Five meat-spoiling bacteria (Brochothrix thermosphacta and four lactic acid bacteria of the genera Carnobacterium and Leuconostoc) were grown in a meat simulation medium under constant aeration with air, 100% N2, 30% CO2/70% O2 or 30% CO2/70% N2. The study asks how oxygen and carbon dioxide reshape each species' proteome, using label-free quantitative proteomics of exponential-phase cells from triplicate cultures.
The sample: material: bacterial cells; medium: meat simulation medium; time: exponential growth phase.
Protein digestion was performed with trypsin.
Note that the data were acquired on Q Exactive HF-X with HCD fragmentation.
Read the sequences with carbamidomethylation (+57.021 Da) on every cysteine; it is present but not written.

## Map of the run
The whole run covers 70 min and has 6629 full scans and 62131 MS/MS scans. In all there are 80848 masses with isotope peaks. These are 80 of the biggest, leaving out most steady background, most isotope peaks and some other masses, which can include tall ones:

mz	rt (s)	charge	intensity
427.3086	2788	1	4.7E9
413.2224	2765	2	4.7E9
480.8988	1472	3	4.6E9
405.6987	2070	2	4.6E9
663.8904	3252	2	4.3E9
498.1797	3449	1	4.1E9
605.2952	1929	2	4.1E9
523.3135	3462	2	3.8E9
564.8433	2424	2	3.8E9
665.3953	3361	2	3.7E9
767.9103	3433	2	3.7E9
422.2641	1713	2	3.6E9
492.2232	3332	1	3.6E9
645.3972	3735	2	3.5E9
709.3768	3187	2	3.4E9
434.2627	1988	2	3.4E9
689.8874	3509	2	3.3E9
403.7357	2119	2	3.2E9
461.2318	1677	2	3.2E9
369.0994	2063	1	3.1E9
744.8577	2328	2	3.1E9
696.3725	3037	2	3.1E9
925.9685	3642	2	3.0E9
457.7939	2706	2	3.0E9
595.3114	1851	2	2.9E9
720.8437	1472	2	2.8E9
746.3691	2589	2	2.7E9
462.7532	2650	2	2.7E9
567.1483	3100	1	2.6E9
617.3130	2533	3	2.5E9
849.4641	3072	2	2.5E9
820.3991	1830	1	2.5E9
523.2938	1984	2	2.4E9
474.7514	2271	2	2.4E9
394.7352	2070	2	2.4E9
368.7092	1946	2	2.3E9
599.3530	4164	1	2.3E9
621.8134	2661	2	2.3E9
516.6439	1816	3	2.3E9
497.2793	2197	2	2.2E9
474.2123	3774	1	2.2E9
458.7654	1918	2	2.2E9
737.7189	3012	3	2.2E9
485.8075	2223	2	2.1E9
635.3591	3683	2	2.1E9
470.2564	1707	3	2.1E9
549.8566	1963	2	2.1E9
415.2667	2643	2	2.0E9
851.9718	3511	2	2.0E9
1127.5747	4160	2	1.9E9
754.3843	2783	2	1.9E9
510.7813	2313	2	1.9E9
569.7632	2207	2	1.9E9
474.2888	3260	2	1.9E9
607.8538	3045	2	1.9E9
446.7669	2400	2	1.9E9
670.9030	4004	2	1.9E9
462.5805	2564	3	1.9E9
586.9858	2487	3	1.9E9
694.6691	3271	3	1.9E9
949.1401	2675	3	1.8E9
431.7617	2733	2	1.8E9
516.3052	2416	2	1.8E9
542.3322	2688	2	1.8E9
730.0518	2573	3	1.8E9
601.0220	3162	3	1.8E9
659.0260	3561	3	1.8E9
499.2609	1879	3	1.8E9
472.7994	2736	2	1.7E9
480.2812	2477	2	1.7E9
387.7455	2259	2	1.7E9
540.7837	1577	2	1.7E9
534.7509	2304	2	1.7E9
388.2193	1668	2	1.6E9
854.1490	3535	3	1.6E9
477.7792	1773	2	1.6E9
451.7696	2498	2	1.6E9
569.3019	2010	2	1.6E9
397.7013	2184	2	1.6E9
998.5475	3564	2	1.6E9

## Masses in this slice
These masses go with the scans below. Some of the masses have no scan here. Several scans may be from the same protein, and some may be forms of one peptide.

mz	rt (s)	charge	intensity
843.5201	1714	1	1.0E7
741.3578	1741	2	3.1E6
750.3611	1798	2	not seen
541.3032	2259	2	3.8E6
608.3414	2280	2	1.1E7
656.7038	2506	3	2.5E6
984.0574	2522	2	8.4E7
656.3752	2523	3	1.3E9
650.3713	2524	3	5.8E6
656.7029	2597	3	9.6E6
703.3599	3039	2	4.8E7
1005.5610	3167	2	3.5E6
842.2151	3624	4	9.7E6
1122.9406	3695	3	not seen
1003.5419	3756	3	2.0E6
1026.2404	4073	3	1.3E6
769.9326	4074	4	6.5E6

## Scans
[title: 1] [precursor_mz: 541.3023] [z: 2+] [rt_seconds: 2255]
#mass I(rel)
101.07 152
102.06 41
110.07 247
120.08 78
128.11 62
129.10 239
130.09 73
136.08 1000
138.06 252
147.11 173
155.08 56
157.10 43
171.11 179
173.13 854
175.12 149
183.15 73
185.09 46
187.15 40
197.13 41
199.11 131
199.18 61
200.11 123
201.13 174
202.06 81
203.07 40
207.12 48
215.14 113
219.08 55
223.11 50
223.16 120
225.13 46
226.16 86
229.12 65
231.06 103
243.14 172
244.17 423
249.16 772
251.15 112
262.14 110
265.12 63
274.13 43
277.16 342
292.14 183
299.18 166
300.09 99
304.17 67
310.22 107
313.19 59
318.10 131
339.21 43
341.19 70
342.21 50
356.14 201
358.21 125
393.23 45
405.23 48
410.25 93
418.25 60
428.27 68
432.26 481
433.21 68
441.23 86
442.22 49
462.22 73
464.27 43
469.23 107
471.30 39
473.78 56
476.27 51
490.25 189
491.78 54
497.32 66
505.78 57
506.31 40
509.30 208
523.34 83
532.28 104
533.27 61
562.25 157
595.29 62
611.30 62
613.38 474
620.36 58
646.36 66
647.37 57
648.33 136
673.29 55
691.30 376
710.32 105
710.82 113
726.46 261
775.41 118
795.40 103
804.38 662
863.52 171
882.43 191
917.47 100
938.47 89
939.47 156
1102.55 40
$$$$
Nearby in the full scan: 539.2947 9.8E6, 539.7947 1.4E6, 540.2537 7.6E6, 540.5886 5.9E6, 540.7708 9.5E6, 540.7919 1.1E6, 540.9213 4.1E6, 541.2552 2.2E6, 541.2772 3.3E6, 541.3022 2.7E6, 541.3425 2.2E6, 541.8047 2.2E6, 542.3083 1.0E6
Putative IDs:
#1 AM[Oxidation]HIAAINPK (0.99)
Interpreted peaks: y8^2 (432.26), y6 (613.38), y2 (244.17), y7 (726.46), imm. H (110.07), y1-H2O (129.10), prec-CH4SO^2 (509.30), b3 (356.14), b3-CH4SO (292.14), y1 (147.11), y8 (863.52), internal AIN (299.18), y3 (358.21), b4 (469.23), b9-H2O (917.47), y2-H2O (226.16), a4 (441.23), y1-NH3 (130.09), y3-NH3 (341.19), b6 (611.30), y9^2 (505.78), b2-CH4SO (155.08), y9-CH4SO^2 (473.78), b2 (219.08), b5-CH4SO (476.27), b4-CH4SO (405.23), y4 (471.30)

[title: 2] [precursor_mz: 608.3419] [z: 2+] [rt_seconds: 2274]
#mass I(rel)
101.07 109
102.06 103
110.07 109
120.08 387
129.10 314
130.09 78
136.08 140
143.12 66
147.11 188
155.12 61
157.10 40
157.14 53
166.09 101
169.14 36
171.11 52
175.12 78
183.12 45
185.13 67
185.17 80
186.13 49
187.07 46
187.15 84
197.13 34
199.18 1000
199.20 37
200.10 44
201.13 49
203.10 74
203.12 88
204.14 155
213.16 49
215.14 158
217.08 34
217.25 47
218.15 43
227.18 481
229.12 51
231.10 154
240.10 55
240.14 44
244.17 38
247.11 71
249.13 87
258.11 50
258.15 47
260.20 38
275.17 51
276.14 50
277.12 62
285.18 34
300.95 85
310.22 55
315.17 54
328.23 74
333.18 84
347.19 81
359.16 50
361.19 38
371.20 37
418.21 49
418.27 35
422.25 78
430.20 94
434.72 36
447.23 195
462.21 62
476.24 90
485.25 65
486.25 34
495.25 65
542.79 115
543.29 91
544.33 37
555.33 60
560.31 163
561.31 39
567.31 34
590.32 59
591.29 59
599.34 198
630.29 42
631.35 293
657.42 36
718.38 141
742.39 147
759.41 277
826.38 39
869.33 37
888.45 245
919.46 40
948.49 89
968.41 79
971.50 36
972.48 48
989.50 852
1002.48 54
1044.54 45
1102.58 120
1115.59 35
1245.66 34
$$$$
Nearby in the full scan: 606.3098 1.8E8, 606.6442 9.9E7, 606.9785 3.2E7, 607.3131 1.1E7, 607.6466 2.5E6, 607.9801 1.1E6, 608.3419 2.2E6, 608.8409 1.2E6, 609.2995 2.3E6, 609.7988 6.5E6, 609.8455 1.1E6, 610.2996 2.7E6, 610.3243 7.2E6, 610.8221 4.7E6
Putative IDs:
#1 ILTEQALNEGK (0.99)
Interpreted peaks: a2 (199.18), y9 (989.50), b2 (227.18), y1-H2O (129.10), y6 (631.35), y7 (759.41), y8 (888.45), prec-H2O^2 (599.34), y4 (447.23), y1 (147.11), y5 (560.31), internal LT (215.14), y2 (204.14), internal TE (231.10), y7-NH3 (742.39), y10 (1102.58), y10-H2O^2 (542.79), imm. Q (101.07), imm. E (102.06), y4-NH3 (430.20), y5-NH3 (543.29), y3 (333.18), internal LT-CO (187.15), y1-NH3 (130.09), b3 (328.23), internal TE-CO (203.10), internal AL (185.13), y9^2 (495.25), b3-H2O (310.22), internal EQ-H2O (240.10), y3-H2O (315.17), internal AL-CO (157.14), internal TEQ (359.16), internal EQ (258.11), y2-H2O (186.13), y9-NH3 (972.48), internal EG (187.07), internal QA (200.10), y7-H2O^2 (371.20), y9-H2O (971.50), y9-H2O^2 (486.25), internal LT-H2O (197.13)

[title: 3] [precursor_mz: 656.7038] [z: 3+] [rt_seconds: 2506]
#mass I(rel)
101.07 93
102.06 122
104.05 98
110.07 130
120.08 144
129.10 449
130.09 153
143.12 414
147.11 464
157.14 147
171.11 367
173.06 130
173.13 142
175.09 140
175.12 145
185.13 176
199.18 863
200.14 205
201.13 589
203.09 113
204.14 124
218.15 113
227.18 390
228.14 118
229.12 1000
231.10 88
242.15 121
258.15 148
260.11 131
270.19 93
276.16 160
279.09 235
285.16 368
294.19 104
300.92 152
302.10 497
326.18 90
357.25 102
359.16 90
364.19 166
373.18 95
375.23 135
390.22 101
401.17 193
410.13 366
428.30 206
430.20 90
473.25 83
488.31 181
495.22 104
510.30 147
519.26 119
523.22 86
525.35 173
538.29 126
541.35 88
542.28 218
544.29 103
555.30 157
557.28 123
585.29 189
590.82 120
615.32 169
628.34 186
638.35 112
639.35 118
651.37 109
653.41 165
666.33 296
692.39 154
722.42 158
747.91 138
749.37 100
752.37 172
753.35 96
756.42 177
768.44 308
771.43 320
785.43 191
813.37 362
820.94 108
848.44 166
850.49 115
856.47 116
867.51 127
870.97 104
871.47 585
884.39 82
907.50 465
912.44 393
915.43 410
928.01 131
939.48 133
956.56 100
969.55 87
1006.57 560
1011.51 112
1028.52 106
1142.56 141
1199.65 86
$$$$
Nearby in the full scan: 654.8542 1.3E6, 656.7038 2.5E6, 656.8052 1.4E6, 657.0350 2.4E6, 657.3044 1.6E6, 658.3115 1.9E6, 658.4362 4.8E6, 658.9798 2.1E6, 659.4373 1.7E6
Relative to scan 2, this peptide measures about 752.42 Da heavier. The peaks in common include that scan's b2 and y1. Shifted by that mass, divided by the ion's charge: scan 2's y2 to 956.56 (y9 here), y4 to 1199.65 (y11 here), y9^2 to 871.47 (y16^2 here).
Putative IDs:
#1 ILTEQALNEGKPAN[Deamidated]IVEK (0.95)
Interpreted peaks: a2 (199.18), y16^2 (871.47), y1 (147.11), y1-H2O (129.10), b2 (227.18), y7 (771.43), y4 (488.31), y14^2 (756.42), y2 (276.16), y13^2 (692.39), y1-NH3 (130.09), y2-H2O (258.15), y14-NH3^2 (747.91), y3 (375.23), y17^2 (928.01), imm. E (102.06), b11-NH3^2 (590.82), y15^2 (820.94), y9 (956.56), imm. Q (101.07), internal TEQ (359.16), internal TEQA (430.20), y11 (1199.65)

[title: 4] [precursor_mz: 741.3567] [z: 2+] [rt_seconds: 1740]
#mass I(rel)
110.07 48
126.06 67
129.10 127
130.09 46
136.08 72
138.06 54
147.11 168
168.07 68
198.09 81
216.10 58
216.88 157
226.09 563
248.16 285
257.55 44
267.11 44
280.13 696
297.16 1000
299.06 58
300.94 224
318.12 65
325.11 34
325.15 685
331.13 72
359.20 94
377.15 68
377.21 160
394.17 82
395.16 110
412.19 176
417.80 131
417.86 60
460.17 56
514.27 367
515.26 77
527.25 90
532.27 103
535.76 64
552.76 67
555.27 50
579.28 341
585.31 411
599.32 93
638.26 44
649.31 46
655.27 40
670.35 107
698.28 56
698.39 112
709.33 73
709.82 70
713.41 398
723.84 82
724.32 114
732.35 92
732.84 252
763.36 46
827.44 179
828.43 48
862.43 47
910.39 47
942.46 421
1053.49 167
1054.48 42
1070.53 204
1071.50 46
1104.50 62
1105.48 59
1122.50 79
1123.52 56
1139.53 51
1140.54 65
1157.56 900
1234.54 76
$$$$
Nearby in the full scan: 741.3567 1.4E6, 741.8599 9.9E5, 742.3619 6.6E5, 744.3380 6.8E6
Putative IDs:
#1 D[Dehydrated]QVSQDEIAHETK (0.90)
Interpreted peaks: a3 (297.16), y10 (1157.56), b3 (325.15), b2 (226.09), y8 (942.46), y5 (585.31), y4 (514.27), y10^2 (579.28), y2 (248.16), prec-NH3^2 (732.84), y9 (1070.53), y7 (827.44), b4 (412.19), y1 (147.11), y9-NH3 (1053.49), y3 (377.21), y1-H2O (129.10), y6 (698.39), b4-NH3 (395.16), y3-H2O (359.20), prec-H2O^2 (732.35), y9-NH3^2 (527.25), b4-H2O (394.17), a2 (198.09), b11 (1234.54), internal SQD (331.13), y10-NH3 (1140.54), y9^2 (535.76), internal SQ (216.10), internal SQDE (460.17), imm. H (110.07), y1-NH3 (130.09), b6-NH3 (638.26), internal HE (267.11)

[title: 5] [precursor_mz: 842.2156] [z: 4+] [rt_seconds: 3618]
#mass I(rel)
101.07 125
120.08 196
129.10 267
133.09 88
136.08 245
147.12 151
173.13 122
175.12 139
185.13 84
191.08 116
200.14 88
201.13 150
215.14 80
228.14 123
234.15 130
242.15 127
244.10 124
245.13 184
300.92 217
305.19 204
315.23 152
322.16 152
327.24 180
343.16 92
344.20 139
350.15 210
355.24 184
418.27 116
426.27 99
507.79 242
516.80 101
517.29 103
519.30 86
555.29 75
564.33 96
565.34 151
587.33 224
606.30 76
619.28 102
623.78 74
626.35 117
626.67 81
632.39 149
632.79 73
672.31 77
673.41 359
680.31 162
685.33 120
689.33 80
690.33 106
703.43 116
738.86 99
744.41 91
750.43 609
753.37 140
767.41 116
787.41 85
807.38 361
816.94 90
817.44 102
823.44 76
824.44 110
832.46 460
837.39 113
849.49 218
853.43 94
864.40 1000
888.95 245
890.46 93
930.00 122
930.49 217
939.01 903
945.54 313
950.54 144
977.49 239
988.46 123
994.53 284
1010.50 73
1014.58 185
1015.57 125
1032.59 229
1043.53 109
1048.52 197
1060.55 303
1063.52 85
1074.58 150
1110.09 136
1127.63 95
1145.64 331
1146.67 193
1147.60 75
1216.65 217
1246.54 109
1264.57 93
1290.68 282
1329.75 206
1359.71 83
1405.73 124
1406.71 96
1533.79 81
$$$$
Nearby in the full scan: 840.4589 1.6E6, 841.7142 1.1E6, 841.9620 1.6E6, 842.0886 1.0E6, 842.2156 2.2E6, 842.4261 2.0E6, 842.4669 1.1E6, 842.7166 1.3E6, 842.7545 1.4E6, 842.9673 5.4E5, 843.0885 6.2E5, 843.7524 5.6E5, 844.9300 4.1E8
Putative IDs:
#1 LNKYLAEISLVDQPFVKDPDQTVGQFLASK at M+2 (0.99)
Interpreted peaks: y17^2 (939.01), y7 (750.43), b7 (832.46), b10 (1145.64), b8 (945.54), y19^2 (1060.55), y18-NH3^2 (994.53), y12 (1290.68), y1-H2O (129.10), imm. Y (136.08), b9-H2O^2 (507.79), b9 (1032.59), internal PFVKD (587.33), y8 (849.49), y17-NH3^2 (930.49), y3 (305.19), imm. F (120.08), b9-H2O (1014.58), y1 (147.12), y5 (565.34), y4-NH3^2 (201.13), b5 (632.39), y9 (950.54), internal PFV (344.20), y20^2 (1110.09), y2 (234.15), b9-NH3 (1015.57), imm. Q (101.07), y13 (1405.73), b2 (228.14), y17-H2O^2 (930.00), y17^3 (626.35), y14^2 (767.41), b6 (703.43), y4 (418.27), y15^2 isotope (817.44), b9^2 (516.80), b10-H2O^2 (564.33), b10-H2O (1127.63), y16^2 (890.46), internal VDQ (343.16), b13^2 (744.41), y15^2 (816.94), a2 (200.14), b4 (519.30), y14 (1533.79)

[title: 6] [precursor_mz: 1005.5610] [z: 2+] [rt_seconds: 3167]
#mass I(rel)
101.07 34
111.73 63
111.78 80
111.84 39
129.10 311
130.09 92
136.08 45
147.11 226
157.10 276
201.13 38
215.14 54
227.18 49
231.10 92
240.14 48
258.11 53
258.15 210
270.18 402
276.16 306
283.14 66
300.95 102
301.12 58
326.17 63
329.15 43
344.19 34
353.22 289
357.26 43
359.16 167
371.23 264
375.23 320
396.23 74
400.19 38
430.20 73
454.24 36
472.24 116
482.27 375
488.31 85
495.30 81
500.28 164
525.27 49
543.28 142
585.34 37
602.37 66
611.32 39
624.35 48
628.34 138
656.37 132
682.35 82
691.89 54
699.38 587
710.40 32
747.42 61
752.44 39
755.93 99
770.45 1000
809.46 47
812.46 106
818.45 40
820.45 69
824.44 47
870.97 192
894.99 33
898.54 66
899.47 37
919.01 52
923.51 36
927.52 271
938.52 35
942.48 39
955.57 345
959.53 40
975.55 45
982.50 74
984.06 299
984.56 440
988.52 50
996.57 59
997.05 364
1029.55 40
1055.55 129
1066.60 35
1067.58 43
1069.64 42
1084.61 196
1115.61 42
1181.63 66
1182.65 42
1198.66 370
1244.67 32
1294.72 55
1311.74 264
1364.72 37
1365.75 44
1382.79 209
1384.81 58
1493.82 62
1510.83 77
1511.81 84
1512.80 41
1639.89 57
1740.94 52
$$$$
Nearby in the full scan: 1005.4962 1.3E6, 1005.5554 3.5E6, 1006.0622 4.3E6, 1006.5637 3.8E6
Against scan 3, the neutral mass is about 42.02 Da heavier. Shared peaks include scan 3's y1, y2, y3 and y4.
Putative IDs:
#1 [Carbamyl]-ILTEQALNEGKPANIVEK (0.90)
Interpreted peaks: y7 (770.45), b6 (699.38), b2 (270.18), b4-H2O (482.27), y11 (1198.66), prec-NH3^2 (997.05), y9 (955.57), y3 (375.23), a1 (129.10), y2 (276.16), b3-H2O (353.22), b1 (157.10), y17^2 (927.52), y12 (1311.74), b3 (371.23), y1 (147.11), y2-H2O (258.15), y13 (1382.79), y10 (1084.61), y16^2 (870.97), internal TEQ (359.16), b4 (500.28), b5 (628.34), y12^2 (656.37), b9 (1055.55), internal LTEQ (472.24), b7 (812.46), y14^2 (755.93), internal TE (231.10), y1-NH3 (130.09), y4 (488.31), b6-NH3 (682.35), internal PANIV (495.30), y14 (1510.83), internal PANI (396.23), internal TEQA (430.20), y15^2 (820.45), y11-NH3 (1181.63), y8 (898.54), internal PAN (283.14), internal LTE-H2O (326.17), y14-NH3 (1493.82), internal NEG (301.12), y15 (1639.89), y12-NH3 (1294.72), y13^2 (691.89), internal LT (215.14), internal EQ (258.11), y17-NH3^2 (919.01), y16 (1740.94), internal PANIVE (624.35), y13-NH3 (1365.75), y10-NH3 (1067.58), internal EQA (329.15), b15^2 (818.45), y7-H2O (752.44), y5-NH3 (585.34), b17-H2O^2 (923.51), y10-H2O (1066.60), imm. Q (101.07), internal LTE (344.19)

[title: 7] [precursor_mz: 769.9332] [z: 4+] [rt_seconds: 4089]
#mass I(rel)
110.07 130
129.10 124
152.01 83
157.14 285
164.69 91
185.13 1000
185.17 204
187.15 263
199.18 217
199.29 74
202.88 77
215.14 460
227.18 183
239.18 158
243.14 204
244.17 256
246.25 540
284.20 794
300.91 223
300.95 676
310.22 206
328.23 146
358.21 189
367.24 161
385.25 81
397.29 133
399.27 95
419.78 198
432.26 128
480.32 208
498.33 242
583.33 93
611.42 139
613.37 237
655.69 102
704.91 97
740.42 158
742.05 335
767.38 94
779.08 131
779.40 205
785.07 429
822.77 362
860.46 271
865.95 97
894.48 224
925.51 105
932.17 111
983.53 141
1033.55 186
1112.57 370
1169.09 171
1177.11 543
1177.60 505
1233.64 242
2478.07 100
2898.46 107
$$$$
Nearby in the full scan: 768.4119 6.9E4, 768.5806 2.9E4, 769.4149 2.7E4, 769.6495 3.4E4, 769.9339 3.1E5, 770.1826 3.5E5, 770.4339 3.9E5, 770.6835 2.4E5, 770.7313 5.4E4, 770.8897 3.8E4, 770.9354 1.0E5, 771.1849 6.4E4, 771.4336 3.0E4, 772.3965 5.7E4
Against scan 1, the neutral mass is about 1995.11 Da heavier. Shared peaks include scan 1's y2, y3, y6 and y8^2.
Putative IDs:
#1 IAVLTLIEGTTDEEIAKDVAMHIAAINPK (0.90)
Interpreted peaks: b2 (185.13), b3 (284.20), y22^2 (1177.11), internal LT (215.14), y22^3 (785.07), y21^2 (1112.57), y23^3 (822.77), y21^3 (742.05), a2 (157.14), y24^3 (860.46), internal LT-CO (187.15), y2 (244.17), b5 (498.33), y23^2 (1233.64), y6 (613.37), internal LI-CO (199.18), b5-H2O (480.32), internal LTL-H2O (310.22), internal IE (243.14), y3 (358.21), y19^2 (1033.55), internal LI (227.18), internal LTL (328.23), b6 (611.42), b4 (397.29), imm. H (110.07), y8^2 (432.26), y1-H2O (129.10), y17^2 (925.51), y18^3 (655.69), internal AVLT (385.25)

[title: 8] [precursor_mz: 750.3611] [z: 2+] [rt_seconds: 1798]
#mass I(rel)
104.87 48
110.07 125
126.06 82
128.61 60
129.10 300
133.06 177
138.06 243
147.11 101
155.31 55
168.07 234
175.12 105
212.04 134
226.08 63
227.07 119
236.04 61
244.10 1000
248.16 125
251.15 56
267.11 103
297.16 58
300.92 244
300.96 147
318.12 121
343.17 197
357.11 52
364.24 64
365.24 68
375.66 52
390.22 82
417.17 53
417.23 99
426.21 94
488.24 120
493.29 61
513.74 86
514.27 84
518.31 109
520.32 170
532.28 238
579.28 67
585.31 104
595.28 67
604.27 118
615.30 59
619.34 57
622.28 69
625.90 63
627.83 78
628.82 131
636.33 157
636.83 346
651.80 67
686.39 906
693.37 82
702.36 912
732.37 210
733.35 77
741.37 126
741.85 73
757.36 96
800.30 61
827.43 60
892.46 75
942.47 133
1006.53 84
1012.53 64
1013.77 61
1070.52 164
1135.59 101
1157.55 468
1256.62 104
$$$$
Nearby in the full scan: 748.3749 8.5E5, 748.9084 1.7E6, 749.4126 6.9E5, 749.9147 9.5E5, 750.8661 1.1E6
Against scan 4, the neutral mass is about 18.01 Da heavier. Recurring here: scan 4's y2, y4, y5, y7, y8, y9, y10 and y10^2. Shifted by that mass: scan 4's b2 to 244.10, b3 to 343.17.
Putative IDs:
#1 DQVSQDEIAHETK (0.99)
Interpreted peaks: b2 (244.10), y10 (1157.55), y1-H2O (129.10), b3 (343.17), y9 (1070.52), y8 (942.47), y11^2 (628.82), imm. H (110.07), y2 (248.16), b2-NH3 (227.07), y11 (1256.62), y5 (585.31), y1 (147.11), y4 (514.27), prec-NH3^2 (741.85), y10^2 (579.28), b2-H2O (226.08), y7 (827.43)

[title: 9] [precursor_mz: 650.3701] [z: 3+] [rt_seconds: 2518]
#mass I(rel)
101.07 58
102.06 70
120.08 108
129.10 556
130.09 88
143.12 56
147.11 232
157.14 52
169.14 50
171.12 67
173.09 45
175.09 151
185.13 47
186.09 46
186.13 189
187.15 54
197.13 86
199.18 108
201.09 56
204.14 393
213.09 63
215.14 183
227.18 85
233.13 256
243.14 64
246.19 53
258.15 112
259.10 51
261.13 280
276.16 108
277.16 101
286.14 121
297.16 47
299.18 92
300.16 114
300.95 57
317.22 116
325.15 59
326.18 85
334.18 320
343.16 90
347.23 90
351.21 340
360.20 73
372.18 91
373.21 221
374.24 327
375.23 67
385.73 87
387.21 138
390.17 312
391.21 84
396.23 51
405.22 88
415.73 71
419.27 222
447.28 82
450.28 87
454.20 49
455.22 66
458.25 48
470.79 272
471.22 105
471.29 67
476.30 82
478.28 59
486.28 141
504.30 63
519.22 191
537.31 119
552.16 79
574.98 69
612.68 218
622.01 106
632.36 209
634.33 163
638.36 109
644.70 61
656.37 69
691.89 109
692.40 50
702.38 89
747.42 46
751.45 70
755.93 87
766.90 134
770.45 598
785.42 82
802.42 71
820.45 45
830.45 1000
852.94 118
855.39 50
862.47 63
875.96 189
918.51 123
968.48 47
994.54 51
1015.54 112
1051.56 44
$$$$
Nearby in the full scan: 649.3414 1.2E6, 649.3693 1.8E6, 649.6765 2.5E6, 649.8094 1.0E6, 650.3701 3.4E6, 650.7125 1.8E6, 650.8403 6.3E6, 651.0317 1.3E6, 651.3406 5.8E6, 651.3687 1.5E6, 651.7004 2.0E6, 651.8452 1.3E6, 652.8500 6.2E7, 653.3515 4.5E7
Against scan 3, the neutral mass is about 19.00 Da lighter. Recurring here: scan 3's b2, y1, y2 and y3. Shifted by that mass, divided by the ion's charge: that scan's y17^2 to 918.51.
Putative IDs:
#1 ILT[Dehydrated]EQALNEGKPANIVEK (0.80)
#2 ILTE[Dehydrated]QALNEGKPANIVEK (0.10)
Same sequence; the site is what is uncertain.
Interpreted peaks (top candidate): y7 (770.45), y1-H2O (129.10), y1 (147.11), y17^3 (612.68), y17^2 (918.51), y2-H2O (258.15), y13^2 (691.89), b6 (638.36), a2 (199.18), y2 (276.16), y1-NH3 (130.09), y7^2 (385.73), y14^2 (755.93), b2 (227.18), imm. E (102.06), b7 (751.45), y16^3 (574.98), y12^2 (656.37), y3 (375.23), y4-NH3 (471.29), y9^2 (478.28), imm. Q (101.07), b9 (994.54), y14-NH3^2 (747.42), y15^2 (820.45), b10 (1051.56)

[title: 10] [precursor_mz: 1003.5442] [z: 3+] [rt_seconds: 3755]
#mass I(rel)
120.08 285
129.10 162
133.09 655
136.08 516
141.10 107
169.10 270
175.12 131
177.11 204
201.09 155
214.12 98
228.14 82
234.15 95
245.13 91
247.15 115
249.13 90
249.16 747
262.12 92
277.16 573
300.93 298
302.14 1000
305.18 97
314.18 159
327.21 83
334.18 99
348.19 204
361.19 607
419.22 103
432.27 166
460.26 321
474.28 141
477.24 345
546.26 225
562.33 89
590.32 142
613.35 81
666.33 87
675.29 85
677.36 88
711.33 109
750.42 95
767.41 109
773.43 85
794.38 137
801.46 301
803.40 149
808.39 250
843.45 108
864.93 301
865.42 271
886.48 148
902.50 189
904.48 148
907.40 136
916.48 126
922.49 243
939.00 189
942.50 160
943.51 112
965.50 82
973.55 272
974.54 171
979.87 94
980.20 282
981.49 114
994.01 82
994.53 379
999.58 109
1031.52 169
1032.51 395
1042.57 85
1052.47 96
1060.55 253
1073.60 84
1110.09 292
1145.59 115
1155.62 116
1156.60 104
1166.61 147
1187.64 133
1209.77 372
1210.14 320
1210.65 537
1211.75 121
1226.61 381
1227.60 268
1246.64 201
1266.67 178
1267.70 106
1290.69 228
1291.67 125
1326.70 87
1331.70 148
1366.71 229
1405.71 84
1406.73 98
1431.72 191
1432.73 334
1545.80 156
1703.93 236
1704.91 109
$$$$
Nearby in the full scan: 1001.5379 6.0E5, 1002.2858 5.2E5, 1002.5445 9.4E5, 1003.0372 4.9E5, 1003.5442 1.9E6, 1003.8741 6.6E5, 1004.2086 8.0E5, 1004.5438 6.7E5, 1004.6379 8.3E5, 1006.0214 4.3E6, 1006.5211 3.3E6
Putative IDs:
#1 YLAEISLVDQPFVKDPDQTVGQFLASK (0.99)
Interpreted peaks: a2 (249.16), b2 (277.16), y22^2 isotope (1210.65), imm. Y (136.08), y18-NH3^2 (994.53), b4 (477.24), internal QFLA (460.26), y22^2 (1210.14), y20^2 (1110.09), imm. F (120.08), y19^2 (1060.55), y25^2 (1366.71), y12 (1290.69), b3 (348.19), b26^2 (1431.72), y17^2 (939.00), y23^2 (1266.67), y1-H2O (129.10), internal LAE (314.18), y21^2 (1166.61), b5 (590.32), y14^2 (767.41), y3 (305.18), y7 (750.42), y2 (234.15), a5 (562.33), b6 (677.36), y13 (1405.71), y18-H2O^2 (994.01)

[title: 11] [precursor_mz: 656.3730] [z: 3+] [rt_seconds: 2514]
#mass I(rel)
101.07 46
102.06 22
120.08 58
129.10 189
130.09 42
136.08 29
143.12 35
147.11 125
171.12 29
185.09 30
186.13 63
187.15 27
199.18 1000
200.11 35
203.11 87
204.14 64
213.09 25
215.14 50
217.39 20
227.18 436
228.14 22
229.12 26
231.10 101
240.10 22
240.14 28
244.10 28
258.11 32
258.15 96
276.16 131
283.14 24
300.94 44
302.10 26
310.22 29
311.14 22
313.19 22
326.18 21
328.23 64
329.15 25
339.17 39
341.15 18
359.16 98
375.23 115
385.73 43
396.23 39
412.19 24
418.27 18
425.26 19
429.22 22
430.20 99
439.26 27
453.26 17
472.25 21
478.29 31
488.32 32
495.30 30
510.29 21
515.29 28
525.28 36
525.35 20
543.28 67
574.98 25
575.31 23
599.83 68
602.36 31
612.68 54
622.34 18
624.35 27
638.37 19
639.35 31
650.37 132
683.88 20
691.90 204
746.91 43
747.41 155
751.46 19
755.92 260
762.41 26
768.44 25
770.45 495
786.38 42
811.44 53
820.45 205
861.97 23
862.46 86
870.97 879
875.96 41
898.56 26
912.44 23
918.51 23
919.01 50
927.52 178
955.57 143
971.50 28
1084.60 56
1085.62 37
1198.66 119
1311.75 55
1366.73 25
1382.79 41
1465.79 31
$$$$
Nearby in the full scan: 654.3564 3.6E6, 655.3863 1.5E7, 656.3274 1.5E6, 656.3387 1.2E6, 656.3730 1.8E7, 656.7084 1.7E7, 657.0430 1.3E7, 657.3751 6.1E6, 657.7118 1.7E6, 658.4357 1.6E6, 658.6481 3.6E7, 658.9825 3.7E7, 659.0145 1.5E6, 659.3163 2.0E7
Against scan 3, this peptide measures about 0.99 Da lighter. Shared peaks include scan 3's b2, y1, y2, y3 and y4. Moved by the same mass, divided by the ion's charge: that scan's y7 to 770.45, y9 to 955.57, y11 to 1198.66, y13^2 to 691.90, y14^2 to 755.92.
Putative IDs:
#1 ILTEQALNEGKPANIVEK (0.99)
Interpreted peaks: a2 (199.18), y16^2 (870.97), y7 (770.45), b2 (227.18), y14^2 (755.92), y15^2 (820.45), y13^2 (691.90), y1-H2O (129.10), y17^2 (927.52), y14-NH3^2 (747.41), y9 (955.57), prec-H2O^3 (650.37), y2 (276.16), y1 (147.11), y11 (1198.66), y3 (375.23), internal TE (231.10), internal TEQA (430.20), internal TEQ (359.16), y2-H2O (258.15), internal TE-CO (203.11), y16-NH3^2 (862.46), y11^2 (599.83), b3 (328.23), internal GK (186.13), y12 (1311.75), y15-H2O^2 (811.44), y17-NH3^2 (919.01), internal LT (215.14), imm. Q (101.07), y7^2 (385.73), y1-NH3 (130.09), y13 (1382.79), internal PANI (396.23), internal QA (200.11), y4 (488.32), internal EQ (258.11), y5 (602.36), y9^2 (478.29), internal PANIV (495.30), b3-H2O (310.22), internal NE (244.10), internal PANIVE (624.35), internal LT-CO (187.15), b4-H2O (439.26), internal VE (229.12), internal EQA (329.15), internal TE-H2O (213.09), internal PAN (283.14), y16-H2O^2 (861.97), y17-H2O^2 (918.51), internal QAL (313.19), internal NEGK (429.22), internal EQA-H2O (311.14), internal EQ-H2O (240.10), internal LN (228.14), imm. E (102.06), internal LTEQ (472.25), internal TEQ-H2O (341.15)

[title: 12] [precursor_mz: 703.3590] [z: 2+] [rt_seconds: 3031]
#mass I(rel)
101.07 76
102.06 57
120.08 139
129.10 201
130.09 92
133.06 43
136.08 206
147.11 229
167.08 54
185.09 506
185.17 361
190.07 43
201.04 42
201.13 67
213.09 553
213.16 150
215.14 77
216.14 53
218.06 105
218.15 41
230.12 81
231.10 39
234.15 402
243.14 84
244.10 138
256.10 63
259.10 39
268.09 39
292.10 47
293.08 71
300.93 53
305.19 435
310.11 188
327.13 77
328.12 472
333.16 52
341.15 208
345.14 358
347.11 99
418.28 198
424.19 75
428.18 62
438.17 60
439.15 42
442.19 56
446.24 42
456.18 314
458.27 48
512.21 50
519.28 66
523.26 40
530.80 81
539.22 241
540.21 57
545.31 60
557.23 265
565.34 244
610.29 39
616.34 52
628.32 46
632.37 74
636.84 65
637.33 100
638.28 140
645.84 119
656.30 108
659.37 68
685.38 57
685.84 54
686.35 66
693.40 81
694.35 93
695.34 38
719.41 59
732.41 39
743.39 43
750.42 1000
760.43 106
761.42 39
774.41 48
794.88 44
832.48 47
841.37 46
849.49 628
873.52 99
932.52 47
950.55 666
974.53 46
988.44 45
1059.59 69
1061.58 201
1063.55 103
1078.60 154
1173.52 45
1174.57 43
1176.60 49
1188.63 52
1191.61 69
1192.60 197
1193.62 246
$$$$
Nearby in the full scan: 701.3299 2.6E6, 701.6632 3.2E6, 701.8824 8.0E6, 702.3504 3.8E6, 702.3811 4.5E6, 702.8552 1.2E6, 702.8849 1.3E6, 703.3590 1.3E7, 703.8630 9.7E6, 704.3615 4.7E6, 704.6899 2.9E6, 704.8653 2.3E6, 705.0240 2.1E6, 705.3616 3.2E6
Relative to scan 10, this peptide measures about 1602.91 Da lighter. Shared peaks include that scan's y2, y3 and y7.
Putative IDs:
#1 DPDQTVGQFLASK (0.99)
Interpreted peaks: y7 (750.42), y9 (950.55), y8 (849.49), b2 (213.09), a2 (185.09), b3 (328.12), y3 (305.19), y2 (234.15), internal DQT (345.14), b4 (456.18), b5 (557.23), y11 (1193.62), y5 (565.34), b5-H2O (539.22), y1 (147.11), internal PDQ (341.15), y1-H2O (129.10), y10-NH3 (1061.58), y4 (418.28), b3-H2O (310.11), y10 (1078.60), b6-H2O (638.28), imm. F (120.08), internal DQ (244.10), y12^2 (645.84), b6 (656.30), y12-NH3^2 (637.33), prec-H2O^2 (694.35), y1-NH3 (130.09), y6 (693.40), y10-H2O^2 (530.80), internal QT (230.12), internal DQT-H2O (327.13), imm. Q (101.07), internal TV (201.13), y12-H2O^2 (636.84), a4 (428.18), b4-H2O (438.17), y2-H2O (216.14), internal GQF (333.16), y11-NH3 (1176.60), b8 (841.37), b9 (988.44), b4-NH3 (439.15), internal GQFL (446.24), y7-H2O (732.41)

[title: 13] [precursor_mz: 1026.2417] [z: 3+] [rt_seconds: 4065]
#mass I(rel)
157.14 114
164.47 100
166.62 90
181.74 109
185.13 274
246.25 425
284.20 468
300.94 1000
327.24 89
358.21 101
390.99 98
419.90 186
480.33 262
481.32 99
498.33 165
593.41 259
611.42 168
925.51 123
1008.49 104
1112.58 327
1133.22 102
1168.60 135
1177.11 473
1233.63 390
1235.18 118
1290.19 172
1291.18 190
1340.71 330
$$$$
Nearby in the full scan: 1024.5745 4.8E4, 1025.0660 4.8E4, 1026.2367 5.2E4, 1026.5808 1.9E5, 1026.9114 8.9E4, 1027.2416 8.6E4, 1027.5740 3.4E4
Same neutral mass as scan 7, in a different charge state and at about the same time. The peaks in common include that scan's b3, b5, b6, y3, y17^2, y21^2, y22^2 and y23^2.
Putative IDs:
#1 IAVLTLIEGTTDEEIAKDVAMHIAAINPK (0.90)
Interpreted peaks: y22^2 (1177.11), b3 (284.20), y23^2 (1233.63), y25^2 (1340.71), y21^2 (1112.58), b2 (185.13), b5-H2O (480.33), b6-H2O (593.41), y24^2 (1290.19), b6 (611.42), b5 (498.33), y22-NH3^2 (1168.60), y17^2 (925.51), a2 (157.14), y3 (358.21)

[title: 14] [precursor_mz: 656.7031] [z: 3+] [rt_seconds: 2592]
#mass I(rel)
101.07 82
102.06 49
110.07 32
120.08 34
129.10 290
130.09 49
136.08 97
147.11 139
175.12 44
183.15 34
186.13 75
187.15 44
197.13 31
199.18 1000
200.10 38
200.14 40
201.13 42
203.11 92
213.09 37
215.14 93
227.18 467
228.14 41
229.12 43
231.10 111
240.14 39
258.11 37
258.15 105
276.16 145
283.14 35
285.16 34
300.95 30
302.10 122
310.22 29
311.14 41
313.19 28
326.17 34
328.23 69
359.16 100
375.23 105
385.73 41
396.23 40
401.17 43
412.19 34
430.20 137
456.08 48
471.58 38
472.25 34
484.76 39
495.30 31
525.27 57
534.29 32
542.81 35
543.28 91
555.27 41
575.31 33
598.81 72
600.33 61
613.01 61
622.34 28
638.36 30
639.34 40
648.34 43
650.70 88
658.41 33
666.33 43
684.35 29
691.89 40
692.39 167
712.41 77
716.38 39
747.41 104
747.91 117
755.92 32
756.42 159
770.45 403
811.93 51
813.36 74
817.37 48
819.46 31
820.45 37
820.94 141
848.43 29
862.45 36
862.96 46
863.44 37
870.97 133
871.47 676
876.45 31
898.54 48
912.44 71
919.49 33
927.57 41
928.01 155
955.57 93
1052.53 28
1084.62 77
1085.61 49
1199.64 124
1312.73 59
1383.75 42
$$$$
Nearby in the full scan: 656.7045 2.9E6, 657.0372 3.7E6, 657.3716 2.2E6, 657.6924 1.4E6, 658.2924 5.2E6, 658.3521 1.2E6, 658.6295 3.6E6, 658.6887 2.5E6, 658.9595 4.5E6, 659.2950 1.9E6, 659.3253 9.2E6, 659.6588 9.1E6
The same precursor as scan 3. A modification may sit on another residue here, which would move the fragments between the two sites. Recurring here: that scan's y2, y3, y11, y13^2, y14^2, y15^2, y16^2 and y17^2.
Putative IDs:
#1 ILTEQALN[Deamidated]EGKPANIVEK (0.99)
Interpreted peaks: a2 (199.18), y16^2 (871.47), b2 (227.18), y7 (770.45), y1-H2O (129.10), y13^2 (692.39), y14^2 (756.42), y17^2 (928.01), y2 (276.16), y15^2 (820.94), y1 (147.11), internal TEQA (430.20), y11 (1199.64), internal N[Deamidated]EG (302.10), y14-NH3^2 (747.91), internal TE (231.10), y3 (375.23), y2-H2O (258.15), y14-H2O^2 (747.41), internal TEQ (359.16), y9 (955.57), internal LT (215.14), internal TE-CO (203.11), prec-H2O^3 (650.70), imm. Q (101.07), y10 (1084.62), internal GK (186.13), b3 (328.23), y11^2 (600.33), y12 (1312.73), y15-H2O^2 (811.93), y1-NH3 (130.09), imm. E (102.06), y8 (898.54), y16-NH3^2 (862.96), internal LT-CO (187.15), internal LN[Deamidated] (229.12), internal LN[Deamidated]-CO (201.13), y7^2 (385.73), internal NI (228.14), internal NI-CO (200.14), internal PANI (396.23), b6-NH3 (639.34), internal QA (200.10), internal TE-H2O (213.09), internal EQ (258.11), y16-H2O^2 (862.45), y10^2 (542.81), internal PAN (283.14), internal LTEQ (472.25), y17-NH3^2 (919.49), y10-NH3^2 (534.29), internal LT-H2O (197.13), b6-H2O (638.36), b3-H2O (310.22), internal QAL (313.19), b10-H2O (1052.53)

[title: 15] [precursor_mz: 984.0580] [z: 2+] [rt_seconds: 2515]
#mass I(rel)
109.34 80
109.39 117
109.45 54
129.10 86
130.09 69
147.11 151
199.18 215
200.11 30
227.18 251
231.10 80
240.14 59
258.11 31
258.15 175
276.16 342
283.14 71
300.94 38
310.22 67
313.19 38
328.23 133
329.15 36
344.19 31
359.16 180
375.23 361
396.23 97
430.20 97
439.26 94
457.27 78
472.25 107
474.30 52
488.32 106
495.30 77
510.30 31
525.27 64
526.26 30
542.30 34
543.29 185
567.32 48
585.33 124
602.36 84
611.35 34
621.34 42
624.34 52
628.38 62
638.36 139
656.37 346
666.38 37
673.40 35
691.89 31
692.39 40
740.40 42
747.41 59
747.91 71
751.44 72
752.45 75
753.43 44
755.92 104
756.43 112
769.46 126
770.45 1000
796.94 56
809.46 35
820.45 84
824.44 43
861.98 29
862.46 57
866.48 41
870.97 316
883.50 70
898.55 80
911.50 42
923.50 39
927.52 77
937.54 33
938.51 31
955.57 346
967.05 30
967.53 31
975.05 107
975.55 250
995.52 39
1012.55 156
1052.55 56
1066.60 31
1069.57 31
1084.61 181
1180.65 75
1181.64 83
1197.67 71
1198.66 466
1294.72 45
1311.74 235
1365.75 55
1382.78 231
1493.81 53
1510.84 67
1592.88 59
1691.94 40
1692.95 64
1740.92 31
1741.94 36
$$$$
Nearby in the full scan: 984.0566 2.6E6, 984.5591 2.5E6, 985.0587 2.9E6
The same neutral mass as scan 11, at another charge and at about the same time. The peaks in common include that scan's y11, y12, y13, y13^2, y14^2, y15^2, y16^2 and y17^2.
Putative IDs:
#1 ILTEQALNEGKPANIVEK (0.99)
Interpreted peaks: y7 (770.45), y11 (1198.66), y3 (375.23), b6 (656.37), y9 (955.57), y2 (276.16), y16^2 (870.97), b2 (227.18), prec-NH3^2 (975.55), y12 (1311.74), y13 (1382.78), a2 (199.18), y10 (1084.61), internal TEQ (359.16), y2-H2O (258.15), b9 (1012.55), y1 (147.11), b6-H2O (638.36), b3 (328.23), b7 (769.46), b5 (585.33), y14^2 isotope (756.43), prec-H2O^2 (975.05), internal LTEQ (472.25), y4 (488.32), y14^2 (755.92), internal TEQA (430.20), internal PANI (396.23), b4-H2O (439.26), y1-H2O (129.10), y5 (602.36), y15^2 (820.45), y11-NH3 (1181.64), y8 (898.55), internal TE (231.10), b4 (457.27), internal PANIV (495.30), y17^2 (927.52), y7-H2O (752.45), y11-H2O (1180.65), b7-H2O (751.44), internal PAN (283.14), b11 (1197.67), y14-NH3^2 isotope (747.91), b8 (883.50), y1-NH3 (130.09), b3-H2O (310.22), y14 (1510.84), b16 isotope (1692.95), a6 (628.38), b15 (1592.88), y14-NH3^2 (747.41), y16-NH3^2 (862.46), b15^2 (796.94), b10-NH3 (1052.55), b13 (1365.75), y14-NH3 (1493.81), internal PANIVE (624.34), b5-H2O (567.32), b12 (1294.72), y7-NH3 (753.43), b14^2 (740.40), b8-NH3 (866.48), b16 (1691.94), y13^2 isotope (692.39), b9-NH3 (995.52), internal QAL (313.19), internal EQA (329.15), y6 (673.40), y10-H2O (1066.60), internal LTE (344.19), internal EQ (258.11), b10 (1069.57), y13^2 (691.89), y16 (1740.92), internal QA (200.11), y16-H2O^2 (861.98)

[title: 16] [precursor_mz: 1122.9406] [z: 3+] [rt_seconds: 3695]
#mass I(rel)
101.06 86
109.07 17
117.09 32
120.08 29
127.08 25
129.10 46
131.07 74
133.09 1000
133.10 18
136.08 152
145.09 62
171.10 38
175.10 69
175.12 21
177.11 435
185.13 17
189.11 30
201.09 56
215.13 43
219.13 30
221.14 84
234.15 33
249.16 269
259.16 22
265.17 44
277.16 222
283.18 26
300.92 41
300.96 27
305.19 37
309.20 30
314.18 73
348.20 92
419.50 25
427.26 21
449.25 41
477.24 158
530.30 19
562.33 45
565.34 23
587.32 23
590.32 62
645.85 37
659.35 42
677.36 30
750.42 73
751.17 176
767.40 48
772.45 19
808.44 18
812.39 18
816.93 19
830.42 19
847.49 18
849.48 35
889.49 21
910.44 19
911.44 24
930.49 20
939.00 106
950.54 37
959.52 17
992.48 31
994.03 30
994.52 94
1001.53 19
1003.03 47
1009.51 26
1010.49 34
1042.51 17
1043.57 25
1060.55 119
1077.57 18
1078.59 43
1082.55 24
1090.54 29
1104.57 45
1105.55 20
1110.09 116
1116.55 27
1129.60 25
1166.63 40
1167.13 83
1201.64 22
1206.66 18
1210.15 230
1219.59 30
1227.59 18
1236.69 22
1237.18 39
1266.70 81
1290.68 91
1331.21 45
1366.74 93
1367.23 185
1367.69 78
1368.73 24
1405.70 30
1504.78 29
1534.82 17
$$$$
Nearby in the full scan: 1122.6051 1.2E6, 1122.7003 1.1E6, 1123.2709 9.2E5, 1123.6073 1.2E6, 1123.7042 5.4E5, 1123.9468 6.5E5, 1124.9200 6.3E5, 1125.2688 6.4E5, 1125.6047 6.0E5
Putative IDs:
#1 LN[Deamidated]KYLAEISLVDQPFVKDPDQTVGQFLASK at M+2 (0.75)
#2 LNKYLAEISLVDQPFVKDPDQTVGQFLASK at M+3 (0.15)
A deamidated peptide is hard to tell from a heavier isotope of the unmodified one.
Interpreted peaks (top candidate): y22^2 (1210.15), internal YLAE (477.24), imm. Y (136.08), y19^2 (1060.55), y20^2 (1110.09), y17^2 (939.00), y18-NH3^2 (994.52), y25^2 (1366.74), internal YLA (348.20), y12 (1290.68), y21^2 isotope (1167.13), y23^2 (1266.70), internal LAE (314.18), y7 (750.42), y14^2 (767.40), y18^2 (1003.03), y1-H2O (129.10), y24^2 (1331.21), y10 (1078.59), y21^2 (1166.63), y9 (950.54), y3 (305.19), y12^2 (645.85), y8 (849.48), y2 (234.15), y13 (1405.70), y18-H2O^2 (994.03), y27^2 (1504.78), imm. F (120.08), y5^2 (283.18), b10-NH3 (1129.60), y5 (565.34), y22-NH3^2 (1201.64), internal LAEI (427.26), y17-NH3^2 (930.49), y15^2 (816.93), b19-H2O^2 (1077.57), y15-NH3^2 (808.44)

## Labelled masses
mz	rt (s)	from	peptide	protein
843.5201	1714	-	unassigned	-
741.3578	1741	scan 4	D[Dehydrated]QVSQDEIAHETK	tsf
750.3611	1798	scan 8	DQVSQDEIAHETK	tsf
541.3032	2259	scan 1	AM[Oxidation]HIAAINPK	tsf
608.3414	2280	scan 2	ILTEQALNEGK	tsf
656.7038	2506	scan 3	ILTEQALNEGKPAN[Deamidated]IVEK	tsf
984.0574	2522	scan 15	ILTEQALNEGKPANIVEK	tsf
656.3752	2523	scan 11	ILTEQALNEGKPANIVEK	tsf
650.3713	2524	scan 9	ILT[Dehydrated]EQALNEGKPANIVEK (site uncertain)	tsf
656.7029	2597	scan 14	ILTEQALN[Deamidated]EGKPANIVEK	tsf
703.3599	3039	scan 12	DPDQTVGQFLASK	tsf
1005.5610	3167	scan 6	[Carbamyl]-ILTEQALNEGKPANIVEK	tsf
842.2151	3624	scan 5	LNKYLAEISLVDQPFVKDPDQTVGQFLASK at M+2	tsf
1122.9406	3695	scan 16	LN[Deamidated]KYLAEISLVDQPFVKDPDQTVGQFLASK at M+2 (uncertain)	tsf
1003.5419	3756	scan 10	YLAEISLVDQPFVKDPDQTVGQFLASK	tsf
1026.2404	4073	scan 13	IAVLTLIEGTTDEEIAKDVAMHIAAINPK	tsf
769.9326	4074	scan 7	IAVLTLIEGTTDEEIAKDVAMHIAAINPK	tsf

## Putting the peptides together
- Scans 1, 2, 3, 4, 5, 6, 7, 8, 9, 10, 11, 12, 13, 14, 15 and 16: 8 peptides of Elongation factor Ts (tsf, A0AAW9JZS4). These scans cover residues 162-190, 195-225 and 231-260 of its 293 residues.